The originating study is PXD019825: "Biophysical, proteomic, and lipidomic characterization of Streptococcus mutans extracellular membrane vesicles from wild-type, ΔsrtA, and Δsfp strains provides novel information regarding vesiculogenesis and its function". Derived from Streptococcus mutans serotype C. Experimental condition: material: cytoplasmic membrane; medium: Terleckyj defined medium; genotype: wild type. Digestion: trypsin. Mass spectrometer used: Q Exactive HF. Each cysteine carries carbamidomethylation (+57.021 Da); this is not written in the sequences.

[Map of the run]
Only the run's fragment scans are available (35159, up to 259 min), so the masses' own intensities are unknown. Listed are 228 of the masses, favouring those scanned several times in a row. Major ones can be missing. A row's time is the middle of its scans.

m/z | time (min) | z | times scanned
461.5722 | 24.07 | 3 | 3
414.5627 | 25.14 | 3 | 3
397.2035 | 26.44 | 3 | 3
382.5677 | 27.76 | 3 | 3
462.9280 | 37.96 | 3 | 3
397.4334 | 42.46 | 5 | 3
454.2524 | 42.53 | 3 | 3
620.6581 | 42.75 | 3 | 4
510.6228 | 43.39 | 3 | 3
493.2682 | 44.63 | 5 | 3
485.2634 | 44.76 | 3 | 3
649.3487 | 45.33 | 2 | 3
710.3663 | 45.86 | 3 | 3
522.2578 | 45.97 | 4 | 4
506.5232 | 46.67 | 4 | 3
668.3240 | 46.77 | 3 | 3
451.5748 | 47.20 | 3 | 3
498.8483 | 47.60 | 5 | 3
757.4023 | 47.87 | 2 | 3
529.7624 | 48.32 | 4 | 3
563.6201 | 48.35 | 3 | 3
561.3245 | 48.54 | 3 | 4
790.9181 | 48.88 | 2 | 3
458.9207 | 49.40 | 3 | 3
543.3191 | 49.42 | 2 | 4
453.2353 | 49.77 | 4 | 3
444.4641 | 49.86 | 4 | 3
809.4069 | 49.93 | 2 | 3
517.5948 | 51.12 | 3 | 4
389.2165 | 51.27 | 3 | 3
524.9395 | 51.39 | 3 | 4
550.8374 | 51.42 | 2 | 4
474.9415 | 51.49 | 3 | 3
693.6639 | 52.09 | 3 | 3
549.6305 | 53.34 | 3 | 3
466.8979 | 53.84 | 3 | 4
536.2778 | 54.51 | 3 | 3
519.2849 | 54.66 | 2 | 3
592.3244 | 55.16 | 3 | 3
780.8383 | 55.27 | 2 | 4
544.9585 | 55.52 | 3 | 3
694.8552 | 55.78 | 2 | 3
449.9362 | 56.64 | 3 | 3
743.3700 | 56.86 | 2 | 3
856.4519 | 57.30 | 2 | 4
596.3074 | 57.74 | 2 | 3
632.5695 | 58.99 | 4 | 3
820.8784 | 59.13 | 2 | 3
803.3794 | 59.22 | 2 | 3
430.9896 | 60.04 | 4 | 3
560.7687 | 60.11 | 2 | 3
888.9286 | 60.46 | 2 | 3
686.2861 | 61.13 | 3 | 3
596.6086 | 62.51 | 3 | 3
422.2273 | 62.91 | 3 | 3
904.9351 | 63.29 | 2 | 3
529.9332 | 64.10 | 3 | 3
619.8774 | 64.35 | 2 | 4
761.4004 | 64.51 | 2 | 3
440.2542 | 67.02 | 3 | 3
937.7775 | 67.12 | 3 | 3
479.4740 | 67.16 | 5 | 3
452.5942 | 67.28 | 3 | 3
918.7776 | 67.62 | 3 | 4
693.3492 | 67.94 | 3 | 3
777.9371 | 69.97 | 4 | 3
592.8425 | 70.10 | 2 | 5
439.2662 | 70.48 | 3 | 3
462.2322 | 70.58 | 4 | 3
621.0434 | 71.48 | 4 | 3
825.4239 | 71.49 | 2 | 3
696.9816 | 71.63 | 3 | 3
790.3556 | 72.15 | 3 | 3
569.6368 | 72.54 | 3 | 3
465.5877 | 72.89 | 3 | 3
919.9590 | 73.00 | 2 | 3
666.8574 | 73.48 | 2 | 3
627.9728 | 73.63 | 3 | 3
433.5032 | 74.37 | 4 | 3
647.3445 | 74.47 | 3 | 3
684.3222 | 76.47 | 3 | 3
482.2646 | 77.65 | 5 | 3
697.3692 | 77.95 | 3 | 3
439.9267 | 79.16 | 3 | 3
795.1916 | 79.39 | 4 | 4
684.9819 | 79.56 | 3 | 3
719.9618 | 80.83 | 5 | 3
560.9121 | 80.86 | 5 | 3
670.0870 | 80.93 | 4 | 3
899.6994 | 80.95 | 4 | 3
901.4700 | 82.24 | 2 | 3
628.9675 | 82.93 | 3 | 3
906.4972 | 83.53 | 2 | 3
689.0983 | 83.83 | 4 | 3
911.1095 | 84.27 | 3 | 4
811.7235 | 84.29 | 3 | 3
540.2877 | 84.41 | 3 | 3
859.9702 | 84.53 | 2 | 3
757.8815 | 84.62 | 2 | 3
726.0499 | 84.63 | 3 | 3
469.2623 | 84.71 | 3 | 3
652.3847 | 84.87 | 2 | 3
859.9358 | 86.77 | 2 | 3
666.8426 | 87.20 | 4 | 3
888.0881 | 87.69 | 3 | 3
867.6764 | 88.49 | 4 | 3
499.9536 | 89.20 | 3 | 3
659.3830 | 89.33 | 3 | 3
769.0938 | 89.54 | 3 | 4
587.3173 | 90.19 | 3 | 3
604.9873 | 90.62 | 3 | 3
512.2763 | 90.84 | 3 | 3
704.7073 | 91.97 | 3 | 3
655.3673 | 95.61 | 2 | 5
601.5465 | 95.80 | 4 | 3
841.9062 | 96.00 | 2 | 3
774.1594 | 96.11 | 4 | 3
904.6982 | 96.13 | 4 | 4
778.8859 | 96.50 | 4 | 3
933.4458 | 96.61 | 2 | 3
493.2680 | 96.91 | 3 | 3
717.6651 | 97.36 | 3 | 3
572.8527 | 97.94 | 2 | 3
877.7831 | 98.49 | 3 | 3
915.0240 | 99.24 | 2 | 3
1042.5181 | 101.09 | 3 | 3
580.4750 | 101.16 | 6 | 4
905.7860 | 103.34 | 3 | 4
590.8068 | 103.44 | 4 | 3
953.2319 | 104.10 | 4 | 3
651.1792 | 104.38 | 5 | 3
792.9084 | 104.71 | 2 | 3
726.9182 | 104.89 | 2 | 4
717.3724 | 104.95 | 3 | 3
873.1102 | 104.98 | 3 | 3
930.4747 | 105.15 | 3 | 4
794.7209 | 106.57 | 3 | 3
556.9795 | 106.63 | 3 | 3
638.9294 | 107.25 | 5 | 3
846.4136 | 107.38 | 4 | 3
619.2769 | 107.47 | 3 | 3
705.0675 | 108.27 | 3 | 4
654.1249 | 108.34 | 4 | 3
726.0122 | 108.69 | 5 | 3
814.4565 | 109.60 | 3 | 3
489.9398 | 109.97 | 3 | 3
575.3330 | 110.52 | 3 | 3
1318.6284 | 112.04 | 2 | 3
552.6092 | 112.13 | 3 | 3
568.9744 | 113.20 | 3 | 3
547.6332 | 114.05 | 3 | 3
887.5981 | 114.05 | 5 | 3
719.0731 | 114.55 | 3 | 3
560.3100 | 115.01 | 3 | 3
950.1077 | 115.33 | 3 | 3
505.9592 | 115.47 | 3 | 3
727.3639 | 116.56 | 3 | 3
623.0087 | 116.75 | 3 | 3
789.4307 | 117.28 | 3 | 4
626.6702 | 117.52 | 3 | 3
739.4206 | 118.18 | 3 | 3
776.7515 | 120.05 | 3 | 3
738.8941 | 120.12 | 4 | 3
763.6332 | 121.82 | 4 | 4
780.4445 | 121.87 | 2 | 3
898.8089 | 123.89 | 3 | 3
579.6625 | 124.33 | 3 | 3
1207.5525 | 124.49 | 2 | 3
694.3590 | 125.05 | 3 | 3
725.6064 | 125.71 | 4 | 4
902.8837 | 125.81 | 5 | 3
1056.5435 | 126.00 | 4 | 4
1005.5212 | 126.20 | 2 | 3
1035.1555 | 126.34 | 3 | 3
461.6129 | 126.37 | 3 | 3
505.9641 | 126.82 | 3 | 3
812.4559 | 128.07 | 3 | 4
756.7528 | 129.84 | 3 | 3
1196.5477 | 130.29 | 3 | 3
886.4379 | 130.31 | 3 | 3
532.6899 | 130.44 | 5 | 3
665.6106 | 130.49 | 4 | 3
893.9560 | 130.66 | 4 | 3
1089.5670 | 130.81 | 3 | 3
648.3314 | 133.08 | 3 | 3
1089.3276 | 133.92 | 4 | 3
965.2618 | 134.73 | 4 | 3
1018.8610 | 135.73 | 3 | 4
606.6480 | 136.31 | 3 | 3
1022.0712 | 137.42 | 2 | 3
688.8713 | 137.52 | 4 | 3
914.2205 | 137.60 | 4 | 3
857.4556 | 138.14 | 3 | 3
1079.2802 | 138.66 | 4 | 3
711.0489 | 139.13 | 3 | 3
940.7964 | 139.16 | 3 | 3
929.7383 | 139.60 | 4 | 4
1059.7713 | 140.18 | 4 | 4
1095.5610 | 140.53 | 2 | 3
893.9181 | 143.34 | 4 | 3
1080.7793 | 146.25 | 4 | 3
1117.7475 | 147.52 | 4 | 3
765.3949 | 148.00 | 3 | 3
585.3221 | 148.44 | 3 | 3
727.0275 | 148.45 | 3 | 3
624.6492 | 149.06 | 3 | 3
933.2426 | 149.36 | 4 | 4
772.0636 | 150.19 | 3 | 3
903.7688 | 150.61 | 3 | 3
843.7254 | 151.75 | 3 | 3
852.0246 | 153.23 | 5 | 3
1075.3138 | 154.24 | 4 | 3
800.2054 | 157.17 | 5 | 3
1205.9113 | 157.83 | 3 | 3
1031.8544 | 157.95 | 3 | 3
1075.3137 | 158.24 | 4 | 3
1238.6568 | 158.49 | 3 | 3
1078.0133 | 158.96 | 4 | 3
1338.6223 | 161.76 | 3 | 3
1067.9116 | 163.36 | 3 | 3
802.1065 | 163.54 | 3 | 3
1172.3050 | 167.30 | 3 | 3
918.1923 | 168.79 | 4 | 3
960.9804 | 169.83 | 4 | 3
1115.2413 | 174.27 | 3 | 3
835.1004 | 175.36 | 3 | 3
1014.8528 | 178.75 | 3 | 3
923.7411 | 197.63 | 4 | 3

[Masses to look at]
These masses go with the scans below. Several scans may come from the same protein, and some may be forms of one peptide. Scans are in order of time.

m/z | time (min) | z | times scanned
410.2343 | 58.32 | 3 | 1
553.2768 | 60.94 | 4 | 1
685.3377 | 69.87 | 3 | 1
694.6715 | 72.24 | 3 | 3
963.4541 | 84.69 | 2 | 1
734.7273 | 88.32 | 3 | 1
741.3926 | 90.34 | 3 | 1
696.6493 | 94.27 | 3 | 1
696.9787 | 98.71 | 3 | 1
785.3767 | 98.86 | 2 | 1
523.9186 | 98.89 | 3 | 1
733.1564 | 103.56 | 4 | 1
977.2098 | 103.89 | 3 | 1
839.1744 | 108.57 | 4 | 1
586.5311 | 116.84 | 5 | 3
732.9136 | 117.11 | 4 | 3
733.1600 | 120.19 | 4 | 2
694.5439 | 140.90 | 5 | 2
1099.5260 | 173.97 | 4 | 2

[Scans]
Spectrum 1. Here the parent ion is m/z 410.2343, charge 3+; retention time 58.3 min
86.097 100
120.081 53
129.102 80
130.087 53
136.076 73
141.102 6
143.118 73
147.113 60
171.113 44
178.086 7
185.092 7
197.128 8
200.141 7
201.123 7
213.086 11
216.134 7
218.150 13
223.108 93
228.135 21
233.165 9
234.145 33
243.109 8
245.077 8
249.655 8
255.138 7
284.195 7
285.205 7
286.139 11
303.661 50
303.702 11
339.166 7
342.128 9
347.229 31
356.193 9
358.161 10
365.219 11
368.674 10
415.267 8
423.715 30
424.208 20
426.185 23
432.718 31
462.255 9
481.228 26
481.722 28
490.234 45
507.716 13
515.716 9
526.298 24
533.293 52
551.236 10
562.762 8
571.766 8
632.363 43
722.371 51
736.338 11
Suggested sequence: AVLNQAVADLSK
Probability: 99%
Peak labels: y1 (147.113), y2 (234.145), y3 (347.229), y4 (462.255), y5 (533.293), y6 (632.363), b2 (171.113), b3 (284.195), b5 (526.298), y1-H2O (129.102), y1-NH3 (130.087), y2-H2O (216.134), a2 (143.118), internal-VAD (286.139), internal-LNQ (356.193), imm. L/I (86.097)

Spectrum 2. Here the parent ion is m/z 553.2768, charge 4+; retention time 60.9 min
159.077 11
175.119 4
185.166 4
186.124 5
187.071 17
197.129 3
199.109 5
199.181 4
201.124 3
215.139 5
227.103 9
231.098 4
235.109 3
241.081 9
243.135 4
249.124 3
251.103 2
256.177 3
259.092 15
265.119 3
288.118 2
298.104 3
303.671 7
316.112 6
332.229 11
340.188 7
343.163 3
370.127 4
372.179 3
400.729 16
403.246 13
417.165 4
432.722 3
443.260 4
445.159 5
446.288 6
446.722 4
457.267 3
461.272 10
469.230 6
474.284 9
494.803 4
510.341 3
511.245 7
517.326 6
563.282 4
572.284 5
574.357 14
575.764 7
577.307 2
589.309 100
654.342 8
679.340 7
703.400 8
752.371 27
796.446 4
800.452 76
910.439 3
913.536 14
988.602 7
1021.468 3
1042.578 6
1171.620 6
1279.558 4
Suggested sequence: RVFADYTGEEELPELEGKK
Probability: 90%
Peak labels: y3 (332.229), y4 (461.272), y5 (574.357), y6 (703.400), y7 (800.452), y7^2+ (400.729), y8 (913.536), y8^2+ (457.267), y9 (1042.578), y10 (1171.620), y12^2+ (679.340), b2 (256.177), b3 (403.246), b4 (474.284), b5 (589.309), b6 (752.371), b8 (910.439), y4-H2O (443.260), y10-H2O^2+ (577.307), b5-NH3 (572.284), b8-H2O^2+ (446.722), b9-H2O (1021.468), b9-H2O^2+ (511.245), b10-H2O^2+ (575.764), b11-H2O (1279.558), a4 (446.288), internal-TG (159.077), internal-GK (186.124), internal-AD (187.071), internal-PE-CO (199.109), internal-EL-CO (215.139), internal-PE (227.103), internal-EE-CO (231.098), internal-EE-H2O (241.081), internal-EL (243.135), internal-EE (259.092), internal-YT (265.119), internal-TGE (288.118), internal-GEE-H2O (298.104), internal-GEE (316.112), internal-ELP (340.188), internal-EEL (372.179), internal-TGEE (417.165), internal-GEEE (445.159), internal-EELP (469.230), internal-PELEGK (654.342)

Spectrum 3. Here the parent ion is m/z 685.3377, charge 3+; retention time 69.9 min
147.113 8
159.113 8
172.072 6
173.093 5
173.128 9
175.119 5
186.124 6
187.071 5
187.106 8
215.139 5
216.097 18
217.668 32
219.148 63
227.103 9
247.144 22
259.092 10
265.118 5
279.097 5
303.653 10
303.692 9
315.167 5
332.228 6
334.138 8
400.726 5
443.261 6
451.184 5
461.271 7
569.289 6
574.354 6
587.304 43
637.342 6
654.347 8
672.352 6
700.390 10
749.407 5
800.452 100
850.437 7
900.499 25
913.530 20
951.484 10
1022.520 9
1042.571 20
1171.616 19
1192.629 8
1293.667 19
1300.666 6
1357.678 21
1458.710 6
Compared with scan 2, this peptide measures about 156.09 Da lighter. Recurring here: that scan's y3, y4, y5, y7, y7^2+, y8, y9 and y10.
Suggested sequence: VFADYTGEEELPELEGKK
Probability: 99%
Peak labels: y1 (147.113), y3 (332.228), y4 (461.271), y5 (574.354), y7 (800.452), y7^2+ (400.726), y8 (913.530), y9 (1042.571), y10 (1171.616), y11 (1300.666), y12 (1357.678), y13 (1458.710), b2 (247.144), y4-H2O (443.261), a2 (219.148), internal-GK (186.124), internal-AD (187.071), internal-PE (227.103), internal-EE (259.092), internal-YT (265.118), internal-DY (279.097), internal-EGK (315.167), internal-FAD (334.138), internal-ADYT (451.184), internal-PELEGK (654.347)

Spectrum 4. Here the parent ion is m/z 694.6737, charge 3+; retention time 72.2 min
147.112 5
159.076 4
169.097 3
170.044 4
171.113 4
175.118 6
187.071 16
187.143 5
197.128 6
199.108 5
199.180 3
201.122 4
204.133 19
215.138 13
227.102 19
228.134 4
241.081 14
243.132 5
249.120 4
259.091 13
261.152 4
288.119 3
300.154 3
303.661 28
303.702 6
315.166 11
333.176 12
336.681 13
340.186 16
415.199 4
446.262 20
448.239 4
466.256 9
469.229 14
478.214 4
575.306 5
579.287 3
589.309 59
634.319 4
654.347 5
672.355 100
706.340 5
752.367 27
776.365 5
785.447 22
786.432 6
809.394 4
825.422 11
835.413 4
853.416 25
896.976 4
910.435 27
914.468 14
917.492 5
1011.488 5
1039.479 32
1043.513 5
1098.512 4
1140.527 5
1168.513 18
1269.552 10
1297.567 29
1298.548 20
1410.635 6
Against scan 2, this peptide measures about 128.08 Da lighter. Shared peaks include that scan's b5, b6 and b8. Moved by the same mass, divided by the ion's charge: scan 2's y7^2+ to 336.681 (y6^2+ here), y8 to 785.447 (y7 here).
Suggested sequence: RVFADYTGEEELPELEGK
Probability: 99%
Peak labels: y1 (147.112), y2 (204.133), y3 (333.176), y4 (446.262), y5 (575.306), y6 (672.355), y6^2+ (336.681), y7 (785.447), y8 (914.468), y9 (1043.513), b5 (589.309), b6 (752.367), b7 (853.416), b8 (910.435), b9 (1039.479), b10 (1168.513), b11 (1297.567), b12 (1410.635), y3-H2O (315.166), y6-H2O (654.347), b7-H2O (835.413), a7 (825.422), a9 (1011.488), a10 (1140.527), internal-TG (159.076), internal-AD (187.071), internal-PE-CO (199.108), internal-EL-CO (215.138), internal-PE (227.102), internal-EE-H2O (241.081), internal-EL (243.132), internal-EE (259.091), internal-TGE (288.119), internal-LEG (300.154), internal-ELP (340.186), internal-EELP (469.229)

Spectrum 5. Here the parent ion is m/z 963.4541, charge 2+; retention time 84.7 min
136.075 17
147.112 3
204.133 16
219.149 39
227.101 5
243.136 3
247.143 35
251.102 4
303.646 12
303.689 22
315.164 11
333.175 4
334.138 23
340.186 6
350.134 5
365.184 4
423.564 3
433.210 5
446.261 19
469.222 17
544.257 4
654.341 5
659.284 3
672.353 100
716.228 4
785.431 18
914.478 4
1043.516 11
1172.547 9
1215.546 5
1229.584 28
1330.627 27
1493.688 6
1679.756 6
Against scan 3, this peptide measures about 128.10 Da lighter. Recurring here: that scan's b2 and y1. Shifted by that mass: scan 3's y3 to 204.133 (y2 here), y4 to 333.175 (y3 here), y5 to 446.261 (y4 here), y7 to 672.353 (y6 here), y8 to 785.431 (y7 here).
Suggested sequence: VFADYTGEEELPELEGK
Probability: 99%
Peak labels: y1 (147.112), y2 (204.133), y3 (333.175), y4 (446.261), y6 (672.353), y7 (785.431), y8 (914.478), y9 (1043.516), y11 (1229.584), y12 (1330.627), y13 (1493.688), y15 (1679.756), b2 (247.143), b4 (433.210), y3-H2O (315.164), y6-H2O (654.341), a2 (219.149), internal-PE (227.101), internal-FAD (334.138), internal-ELP (340.186), internal-ADY (350.134), imm. Y (136.075)

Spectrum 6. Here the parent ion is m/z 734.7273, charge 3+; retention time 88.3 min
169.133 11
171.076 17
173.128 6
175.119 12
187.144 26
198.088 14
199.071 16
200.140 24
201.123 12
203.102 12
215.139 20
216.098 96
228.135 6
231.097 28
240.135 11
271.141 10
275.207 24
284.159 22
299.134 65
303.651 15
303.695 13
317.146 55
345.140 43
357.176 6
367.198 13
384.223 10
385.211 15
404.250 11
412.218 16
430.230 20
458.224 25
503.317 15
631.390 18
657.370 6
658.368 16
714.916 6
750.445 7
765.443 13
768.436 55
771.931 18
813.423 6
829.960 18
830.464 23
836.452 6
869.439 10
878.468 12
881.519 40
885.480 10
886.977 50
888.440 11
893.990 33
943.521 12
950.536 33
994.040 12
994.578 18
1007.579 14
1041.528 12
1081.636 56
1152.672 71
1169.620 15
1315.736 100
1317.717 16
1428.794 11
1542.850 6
Suggested sequence: TNTITENIYASIIHQVEKK
Probability: 99%
Peak labels: y2 (275.207), y3 (404.250), y4 (503.317), y6 (768.436), y7 (881.519), y9 (1081.636), y10 (1152.672), y11 (1315.736), y11^2+ (658.368), y12^2+ (714.916), y13 (1542.850), y13^2+ (771.931), y14^2+ (836.452), y15^2+ (886.977), y16^2+ (943.521), y17^2+ (994.040), b2 (216.098), b3 (317.146), b4 (430.230), y15-NH3^2+ (878.468), b2-H2O (198.088), b2-NH3 (199.071), b3-H2O (299.134), b4-H2O (412.218), b8-H2O (869.439), internal-SI-CO (173.128), internal-TI-CO (187.144), internal-NI-CO (200.140), internal-SI (201.123), internal-TE-CO (203.102), internal-TI (215.139), internal-NI (228.135), internal-TE (231.097), internal-TEN (345.140), internal-ENI (357.176), internal-ITEN (458.224)

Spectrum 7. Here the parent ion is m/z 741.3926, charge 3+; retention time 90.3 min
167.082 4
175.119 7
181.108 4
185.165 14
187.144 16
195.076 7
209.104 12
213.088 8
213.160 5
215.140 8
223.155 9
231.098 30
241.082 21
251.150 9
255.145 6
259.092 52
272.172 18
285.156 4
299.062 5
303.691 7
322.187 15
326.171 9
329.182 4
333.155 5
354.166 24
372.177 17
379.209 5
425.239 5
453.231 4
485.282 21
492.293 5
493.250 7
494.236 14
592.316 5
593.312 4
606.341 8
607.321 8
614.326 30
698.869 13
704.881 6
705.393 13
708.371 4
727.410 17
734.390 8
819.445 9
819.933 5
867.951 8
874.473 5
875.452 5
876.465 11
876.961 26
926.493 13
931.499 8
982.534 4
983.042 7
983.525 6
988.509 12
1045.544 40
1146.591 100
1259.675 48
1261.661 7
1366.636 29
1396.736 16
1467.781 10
Suggested sequence: EELVNGIAHITGGGFIENVPR
Probability: 99%
Peak labels: y1 (175.119), y2 (272.172), y4 (485.282), y5 (614.326), y6 (727.410), y7 (874.473), y8 (931.499), y10 (1045.544), y11 (1146.591), y12 (1259.675), y13 (1396.736), y13^2+ (698.869), y14 (1467.781), y14^2+ (734.390), y16^2+ (819.445), y17^2+ (876.465), y19^2+ (982.534), b2 (259.092), b3 (372.177), y2-NH3 (255.145), y17-NH3^2+ (867.951), b2-H2O (241.082), b3-H2O (354.166), b4-H2O (453.231), a2 (231.098), internal-AH-CO (181.108), internal-LV-CO (185.165), internal-IT-CO (187.144), internal-AH (209.104), internal-LV (213.160), internal-IT (215.140), internal-HI-CO (223.155), internal-HI (251.150), internal-NGI (285.156), internal-IAH (322.187), internal-ITGG (329.182), internal-GIAH (379.209), y19^2+ isotope (983.042)

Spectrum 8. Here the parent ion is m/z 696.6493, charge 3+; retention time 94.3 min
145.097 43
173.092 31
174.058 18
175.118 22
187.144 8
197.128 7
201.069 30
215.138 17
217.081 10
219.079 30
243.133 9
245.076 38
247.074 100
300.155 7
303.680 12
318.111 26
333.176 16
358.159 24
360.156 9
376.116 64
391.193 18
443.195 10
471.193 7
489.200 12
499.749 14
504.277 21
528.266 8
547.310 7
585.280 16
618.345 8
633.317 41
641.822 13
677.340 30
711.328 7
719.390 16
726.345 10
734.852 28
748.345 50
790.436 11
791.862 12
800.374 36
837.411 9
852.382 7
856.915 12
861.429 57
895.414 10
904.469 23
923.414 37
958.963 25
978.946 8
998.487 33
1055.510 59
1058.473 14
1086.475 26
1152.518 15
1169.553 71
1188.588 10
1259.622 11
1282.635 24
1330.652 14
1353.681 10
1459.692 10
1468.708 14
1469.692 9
Suggested sequence: MDELMDALNGHLDEISER
Probability: 99%
Peak labels: y1 (175.118), y3 (391.193), y4 (504.277), y5 (633.317), y6 (748.345), y7 (861.429), y8 (998.487), y8^2+ (499.749), y9 (1055.510), y10 (1169.553), y10^2+ (585.280), y11 (1282.635), y11^2+ (641.822), y12 (1353.681), y12^2+ (677.340), y13 (1468.708), y13^2+ (734.852), y14^2+ (800.374), y15^2+ (856.915), y17^2+ (978.946), b2 (247.074), b3 (376.116), b4 (489.200), y10-NH3 (1152.518), y13-NH3^2+ (726.345), y14-NH3^2+ (791.862), b4-H2O (471.193), a2 (219.079), internal-EL-CO (215.138), internal-SE (217.081), internal-EL (243.133), internal-DE (245.076), internal-DAL (300.155), internal-MDA (318.111), internal-DEL (358.159), internal-LMD (360.156)

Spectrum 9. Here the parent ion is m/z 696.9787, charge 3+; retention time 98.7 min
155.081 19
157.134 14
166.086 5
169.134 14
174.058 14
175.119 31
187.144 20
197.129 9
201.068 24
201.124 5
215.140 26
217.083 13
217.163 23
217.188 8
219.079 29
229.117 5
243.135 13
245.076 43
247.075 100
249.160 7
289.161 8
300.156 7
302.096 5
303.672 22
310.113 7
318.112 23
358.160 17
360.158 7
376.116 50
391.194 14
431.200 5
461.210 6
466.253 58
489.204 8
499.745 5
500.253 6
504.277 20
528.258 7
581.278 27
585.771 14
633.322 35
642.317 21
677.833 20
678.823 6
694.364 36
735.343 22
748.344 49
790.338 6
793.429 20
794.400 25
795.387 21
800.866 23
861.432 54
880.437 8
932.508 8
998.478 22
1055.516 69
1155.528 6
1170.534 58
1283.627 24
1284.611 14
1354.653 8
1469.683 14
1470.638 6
Compared with scan 8, the neutral mass is about 0.99 Da heavier. The peaks in common include scan 8's y3, y4, y5, y6, y7, y8, y8^2+ and y9. Shifted by that mass, divided by the ion's charge: scan 8's y10 to 1170.534, y10^2+ to 585.771, y11 to 1283.627, y11^2+ to 642.317, y12 to 1354.653.
Suggested sequence: MDELMDALN(deam)GHLDEISER
Probability: 99%
Peak labels: y1 (175.119), y3 (391.194), y4 (504.277), y5 (633.322), y6 (748.344), y7 (861.432), y8 (998.478), y8^2+ (499.745), y9 (1055.516), y9^2+ (528.258), y10 (1170.534), y10^2+ (585.771), y11 (1283.627), y11^2+ (642.317), y12 (1354.653), y12^2+ (677.833), y13 (1469.683), y13^2+ (735.343), y14^2+ (800.866), b2 (247.075), b3 (376.116), b4 (489.204), a2 (219.079), internal-IS (201.124), internal-EL-CO (215.140), internal-SE (217.083), internal-LN(deam) (229.117), internal-EL (243.135), internal-DE (245.076), internal-DAL (300.156), internal-N(deam)GH (310.113), internal-MDA (318.112), internal-DEL (358.160), internal-LMD (360.158)

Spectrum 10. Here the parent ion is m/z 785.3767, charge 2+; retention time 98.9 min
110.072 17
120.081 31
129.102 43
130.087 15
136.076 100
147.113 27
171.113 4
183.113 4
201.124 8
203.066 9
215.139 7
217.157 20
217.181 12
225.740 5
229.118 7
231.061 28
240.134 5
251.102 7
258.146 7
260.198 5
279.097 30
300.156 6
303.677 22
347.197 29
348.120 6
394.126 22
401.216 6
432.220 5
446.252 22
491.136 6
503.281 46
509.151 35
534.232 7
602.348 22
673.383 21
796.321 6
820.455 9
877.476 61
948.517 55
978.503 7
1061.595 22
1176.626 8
Suggested sequence: DDYDLAGFAVGVAEK
Probability: 99%
Peak labels: y1 (147.113), y3 (347.197), y5 (503.281), y6 (602.348), y7 (673.383), y8 (820.455), y9 (877.476), y10 (948.517), y11 (1061.595), y12 (1176.626), b2 (231.061), b3 (394.126), b4 (509.151), y1-H2O (129.102), y1-NH3 (130.087), y2-H2O (258.146), b4-H2O (491.136), a2 (203.066), internal-AV (171.113), internal-DL-CO (201.124), internal-DL (229.118), internal-DY-CO (251.102), internal-DY (279.097), internal-DLA (300.156), imm. F (120.081), imm. Y (136.076)

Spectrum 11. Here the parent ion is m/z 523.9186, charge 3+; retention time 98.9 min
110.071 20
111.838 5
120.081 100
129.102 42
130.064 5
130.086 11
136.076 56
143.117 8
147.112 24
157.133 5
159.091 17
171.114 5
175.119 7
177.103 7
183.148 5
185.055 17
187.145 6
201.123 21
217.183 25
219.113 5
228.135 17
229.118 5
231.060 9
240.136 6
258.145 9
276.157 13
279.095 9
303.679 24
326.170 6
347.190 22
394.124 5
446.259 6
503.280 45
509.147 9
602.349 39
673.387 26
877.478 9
The same neutral mass as scan 10, in a different charge state and at about the same time. Recurring here: that scan's b3, b4, y1, y3, y5, y6, y7 and y9.
Suggested sequence: DDYDLAGFAVGVAEK
Probability: 99%
Peak labels: y1 (147.112), y2 (276.157), y3 (347.190), y4 (446.259), y5 (503.280), y6 (602.349), y7 (673.387), y9 (877.478), b2 (231.060), b3 (394.124), b4 (509.147), y1-H2O (129.102), y1-NH3 (130.086), y2-H2O (258.145), internal-AV-CO (143.117), internal-AV (171.114), internal-DL-CO (201.123), internal-FA (219.113), internal-AVG (228.135), internal-DL (229.118), internal-DY (279.095), imm. F (120.081), imm. Y (136.076)

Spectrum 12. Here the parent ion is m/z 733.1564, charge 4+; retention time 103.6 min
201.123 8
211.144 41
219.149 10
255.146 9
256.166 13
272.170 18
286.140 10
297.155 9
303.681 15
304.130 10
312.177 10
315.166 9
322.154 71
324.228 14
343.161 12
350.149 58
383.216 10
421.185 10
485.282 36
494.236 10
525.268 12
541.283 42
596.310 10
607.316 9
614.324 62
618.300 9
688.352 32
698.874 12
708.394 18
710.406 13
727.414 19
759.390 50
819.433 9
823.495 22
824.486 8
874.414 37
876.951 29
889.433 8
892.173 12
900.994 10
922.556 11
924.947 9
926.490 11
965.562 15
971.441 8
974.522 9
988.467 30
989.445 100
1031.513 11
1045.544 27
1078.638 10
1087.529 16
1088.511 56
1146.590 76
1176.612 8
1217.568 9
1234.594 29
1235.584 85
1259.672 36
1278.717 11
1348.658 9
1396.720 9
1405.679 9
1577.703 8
Compared with scan 7, this peptide measures about 707.44 Da heavier. Recurring here: scan 7's y5, y6, y10, y11, y12, y13, y13^2+ and y16^2+.
Suggested sequence: AALPLIKEELVN(deam)GIAHITGGGFIENVPR
Probability: 90%
Peak labels: y2 (272.170), y4 (485.282), y5 (614.324), y6 (727.414), y10 (1045.544), y11 (1146.590), y12 (1259.672), y13 (1396.720), y13^2+ (698.874), y16^2+ (819.433), y17^2+ (876.951), y18^2+ (926.490), b3 (256.166), b9 (965.562), b10 (1078.638), y2-NH3 (255.146), y5-H2O (596.310), y19-NH3^2+ (974.522), internal-N(deam)GI (286.140), internal-LPL (324.228), internal-ENV (343.161), internal-PLIKEE (710.406)

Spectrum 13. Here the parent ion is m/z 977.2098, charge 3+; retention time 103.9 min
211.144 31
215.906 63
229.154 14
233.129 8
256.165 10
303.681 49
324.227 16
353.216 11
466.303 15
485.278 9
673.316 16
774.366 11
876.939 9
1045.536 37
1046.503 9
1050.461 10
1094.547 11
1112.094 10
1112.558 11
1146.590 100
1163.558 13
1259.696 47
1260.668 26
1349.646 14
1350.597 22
Suggested sequence: AALPLIKEELVN(deam)GIAHITGGGFIENVPR
Probability: 40%
Peak labels: y4 (485.278), y10 (1045.536), y11 (1146.590), y12 (1259.696), y17^2+ (876.939), y21^2+ (1112.094), b3 (256.165), b4 (353.216), b5 (466.303), internal-LP (211.144), internal-LPL (324.227)

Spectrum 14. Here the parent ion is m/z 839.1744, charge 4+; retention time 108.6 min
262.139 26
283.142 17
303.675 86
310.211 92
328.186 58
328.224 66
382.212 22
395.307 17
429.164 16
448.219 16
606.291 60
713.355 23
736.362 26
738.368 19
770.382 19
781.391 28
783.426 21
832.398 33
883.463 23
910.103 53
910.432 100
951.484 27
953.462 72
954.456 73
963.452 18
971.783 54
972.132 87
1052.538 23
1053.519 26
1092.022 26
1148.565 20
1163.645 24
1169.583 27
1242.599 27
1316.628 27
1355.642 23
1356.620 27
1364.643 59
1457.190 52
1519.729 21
Suggested sequence: LITIGGAPFSTLKEFDENSRLEETVGTWDK
Probability: 90%
Peak labels: y2 (262.139), y3 (448.219), y5 (606.291), y14^2+ (832.398), y16^2+ (963.452), y18^2+ (1092.022), y19^2+ (1148.565), y21^2+ (1242.599), y23^2+ (1364.643), y23^3+ (910.103), y26^2+ (1457.190), y26^3+ (971.783), b3 (328.224), y11-NH3 (1316.628), y16-H2O^2+ (954.456), y23-H2O^2+ (1355.642), b3-H2O (310.211), internal-GGAP (283.142), y23^3+ isotope (910.432)

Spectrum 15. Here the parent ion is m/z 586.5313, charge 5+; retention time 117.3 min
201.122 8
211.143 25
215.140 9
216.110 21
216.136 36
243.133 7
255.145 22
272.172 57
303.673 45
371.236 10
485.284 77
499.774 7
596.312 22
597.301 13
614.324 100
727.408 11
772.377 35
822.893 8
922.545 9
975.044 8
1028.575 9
Against scan 12, this peptide measures about 0.98 Da lighter. Shared peaks include that scan's y2, y4, y5 and y6.
Suggested sequence: AALPLIKEELVNGIAHITGGGFIENVPR
Probability: 60%
Peak labels: y2 (272.172), y3 (371.236), y4 (485.284), y5 (614.324), y6 (727.408), y2-NH3 (255.145), y5-H2O (596.312), y5-NH3 (597.301), internal-LP (211.143), internal-IT (215.140), internal-EL (243.133)

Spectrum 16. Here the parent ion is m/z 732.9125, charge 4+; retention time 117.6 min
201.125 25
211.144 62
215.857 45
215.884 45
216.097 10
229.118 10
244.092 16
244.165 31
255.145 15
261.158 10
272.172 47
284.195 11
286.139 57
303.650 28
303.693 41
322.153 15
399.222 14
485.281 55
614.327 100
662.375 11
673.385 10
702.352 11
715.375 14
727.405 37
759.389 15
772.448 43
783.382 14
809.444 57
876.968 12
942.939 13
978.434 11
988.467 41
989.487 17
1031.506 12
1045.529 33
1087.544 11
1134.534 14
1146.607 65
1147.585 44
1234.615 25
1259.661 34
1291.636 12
Relative to scan 12, this peptide measures about 0.98 Da lighter. Recurring here: scan 12's y2, y4, y5, y6, y10, y11 and y12.
Suggested sequence: AALPLIKEELVNGIAHITGGGFIENVPR
Probability: 90%
Peak labels: y2 (272.172), y4 (485.281), y5 (614.327), y6 (727.405), y10 (1045.529), y11 (1146.607), y12 (1259.661), b23^3+ (772.448), y2-NH3 (255.145), internal-TGG (216.097)

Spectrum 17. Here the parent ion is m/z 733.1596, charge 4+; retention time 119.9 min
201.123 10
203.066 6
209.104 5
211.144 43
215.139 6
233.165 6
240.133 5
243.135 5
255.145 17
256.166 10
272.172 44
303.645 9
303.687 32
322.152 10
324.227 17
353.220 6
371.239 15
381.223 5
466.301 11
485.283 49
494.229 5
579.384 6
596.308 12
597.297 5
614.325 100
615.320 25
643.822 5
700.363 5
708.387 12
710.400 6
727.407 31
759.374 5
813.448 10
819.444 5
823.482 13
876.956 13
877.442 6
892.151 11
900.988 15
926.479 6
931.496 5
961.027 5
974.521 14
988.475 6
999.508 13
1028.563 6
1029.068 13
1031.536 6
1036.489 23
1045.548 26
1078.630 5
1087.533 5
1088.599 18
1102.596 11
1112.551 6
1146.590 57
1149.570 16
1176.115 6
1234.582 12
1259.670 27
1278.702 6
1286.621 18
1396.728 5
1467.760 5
Same precursor as scan 12, but 16 min later. The peaks in common include that scan's y6, y10, y11, y12, y13, y16^2+, y17^2+ and y18^2+.
Suggested sequence: AALPLIKEELVN(deam)GIAHITGGGFIENVPR
Probability: 98%
Peak labels: y2 (272.172), y3 (371.239), y4 (485.283), y5 (614.325), y6 (727.407), y8 (931.496), y10 (1045.548), y11 (1146.590), y12 (1259.670), y13 (1396.728), y14 (1467.760), y16^2+ (819.444), y17^2+ (876.956), y18^2+ (926.479), y22^2+ (1176.115), y25^3+ (892.151), b3 (256.166), b4 (353.220), b5 (466.301), b6 (579.384), b10 (1078.630), b21^2+ (1028.563), y2-NH3 (255.145), y5-H2O (596.308), y5-NH3 (597.297), y19-NH3^2+ (974.521), internal-AH (209.104), internal-LP (211.144), internal-IT (215.139), internal-EL (243.135), internal-LPL (324.227), b21^2+ isotope (1029.068)

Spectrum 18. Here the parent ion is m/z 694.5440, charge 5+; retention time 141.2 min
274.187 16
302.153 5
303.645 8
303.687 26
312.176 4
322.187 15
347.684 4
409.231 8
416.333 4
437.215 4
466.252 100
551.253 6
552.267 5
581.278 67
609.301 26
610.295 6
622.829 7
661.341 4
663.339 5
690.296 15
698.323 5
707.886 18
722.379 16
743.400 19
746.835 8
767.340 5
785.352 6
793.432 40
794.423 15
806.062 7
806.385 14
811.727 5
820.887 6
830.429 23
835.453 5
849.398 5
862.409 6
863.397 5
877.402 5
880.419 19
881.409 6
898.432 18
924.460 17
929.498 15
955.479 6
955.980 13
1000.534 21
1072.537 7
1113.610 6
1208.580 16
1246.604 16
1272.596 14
Suggested sequence: YGEIKHDEMFEIFNMGIGLMLAVSPEKVDR
Probability: 45%
Could also be: YGELKHDEMFEIFNMGIGLMLAVSPEKVDR [45%]
The sequence fits with Ile and with Leu.
Peak labels for the first candidate: y6 (743.400), y7 (830.429), y8 (929.498), y9 (1000.534), y10 (1113.610), y11^2+ (622.829), y13^2+ (707.886), b11^2+ (690.296), b12^2+ (746.835), b14^2+ (877.402), b23^3+ (880.419), internal-MGI (302.153)
Probably mixed in: ALHDNFSIKEGLMTTIHAYTGDQMVLDGPHR, charge 5, m/z 694.34; its peaks: y2 (312.176), b3 (322.187), y4 (466.252), b5 (551.253), y5 (581.278), b6 (698.323), b7 (785.352), b8 (898.432), y8 (924.460)

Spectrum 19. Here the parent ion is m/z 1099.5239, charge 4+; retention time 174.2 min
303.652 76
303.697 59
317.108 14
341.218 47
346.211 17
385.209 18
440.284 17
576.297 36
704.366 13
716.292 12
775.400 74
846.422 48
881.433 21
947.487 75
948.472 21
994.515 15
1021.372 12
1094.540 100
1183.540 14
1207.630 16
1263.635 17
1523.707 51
Suggested sequence: LVQVYDYLSSLYQVGLDVTDEEGDAVSNDIFTAAQTEAQK
Probability: 90%
Peak labels: y3 (346.211), y5 (576.297), y6 (704.366), y7 (775.400), y8 (846.422), y9 (947.487), y10 (1094.540), y11 (1207.630), y14 (1523.707), b3 (341.218), b4 (440.284), b7 (881.433), b8 (994.515), internal-SND (317.108), internal-VGLD (385.209)

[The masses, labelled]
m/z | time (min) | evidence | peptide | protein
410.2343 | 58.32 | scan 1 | AVLNQAVADLSK | dps
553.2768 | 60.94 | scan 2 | RVFADYTGEEELPELEGKK | purM
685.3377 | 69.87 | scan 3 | VFADYTGEEELPELEGKK | purM
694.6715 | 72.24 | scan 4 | RVFADYTGEEELPELEGK | purM
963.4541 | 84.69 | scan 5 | VFADYTGEEELPELEGK | purM
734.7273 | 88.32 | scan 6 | TNTITENIYASIIHQVEKK | dps
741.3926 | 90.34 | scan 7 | EELVNGIAHITGGGFIENVPR | purM
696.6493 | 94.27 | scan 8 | MDELMDALNGHLDEISER | dps
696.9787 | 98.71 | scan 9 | MDELMDALN(deam)GHLDEISER | dps
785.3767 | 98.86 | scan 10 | DDYDLAGFAVGVAEK | purM
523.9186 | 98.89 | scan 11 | DDYDLAGFAVGVAEK | purM
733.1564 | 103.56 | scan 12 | AALPLIKEELVN(deam)GIAHITGGGFIENVPR | purM
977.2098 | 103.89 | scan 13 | AALPLIKEELVN(deam)GIAHITGGGFIENVPR (only a guess) | purM, if the peptide is right
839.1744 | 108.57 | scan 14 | LITIGGAPFSTLKEFDENSRLEETVGTWDK | dps
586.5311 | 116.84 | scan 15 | AALPLIKEELVNGIAHITGGGFIENVPR (uncertain) | purM, if the peptide is right
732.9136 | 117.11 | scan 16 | AALPLIKEELVNGIAHITGGGFIENVPR | purM
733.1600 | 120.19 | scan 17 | AALPLIKEELVN(deam)GIAHITGGGFIENVPR | purM
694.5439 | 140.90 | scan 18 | YGEIKHDEMFEIFNMGIGLMLAVSPEKVDR (I or L uncertain) | purM
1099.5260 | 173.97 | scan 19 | LVQVYDYLSSLYQVGLDVTDEEGDAVSNDIFTAAQTEAQK | a variant or close relative of dps

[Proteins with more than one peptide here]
- Scans 1, 6, 8, 9, 14 and 19: 5 peptides of DNA protection during starvation protein (dps, Q9KWH3) or of its close relatives.
- Scans 2, 3, 4, 5, 7, 10, 11, 12, 16, 17 and 18: 8 peptides of Phosphoribosylformylglycinamidine cyclo-ligase (purM, Q8DWL1). These scans cover residues 151-165, 198-216, 231-258 and 285-314 of its 340 residues. Scans 13 and 15 may belong here too.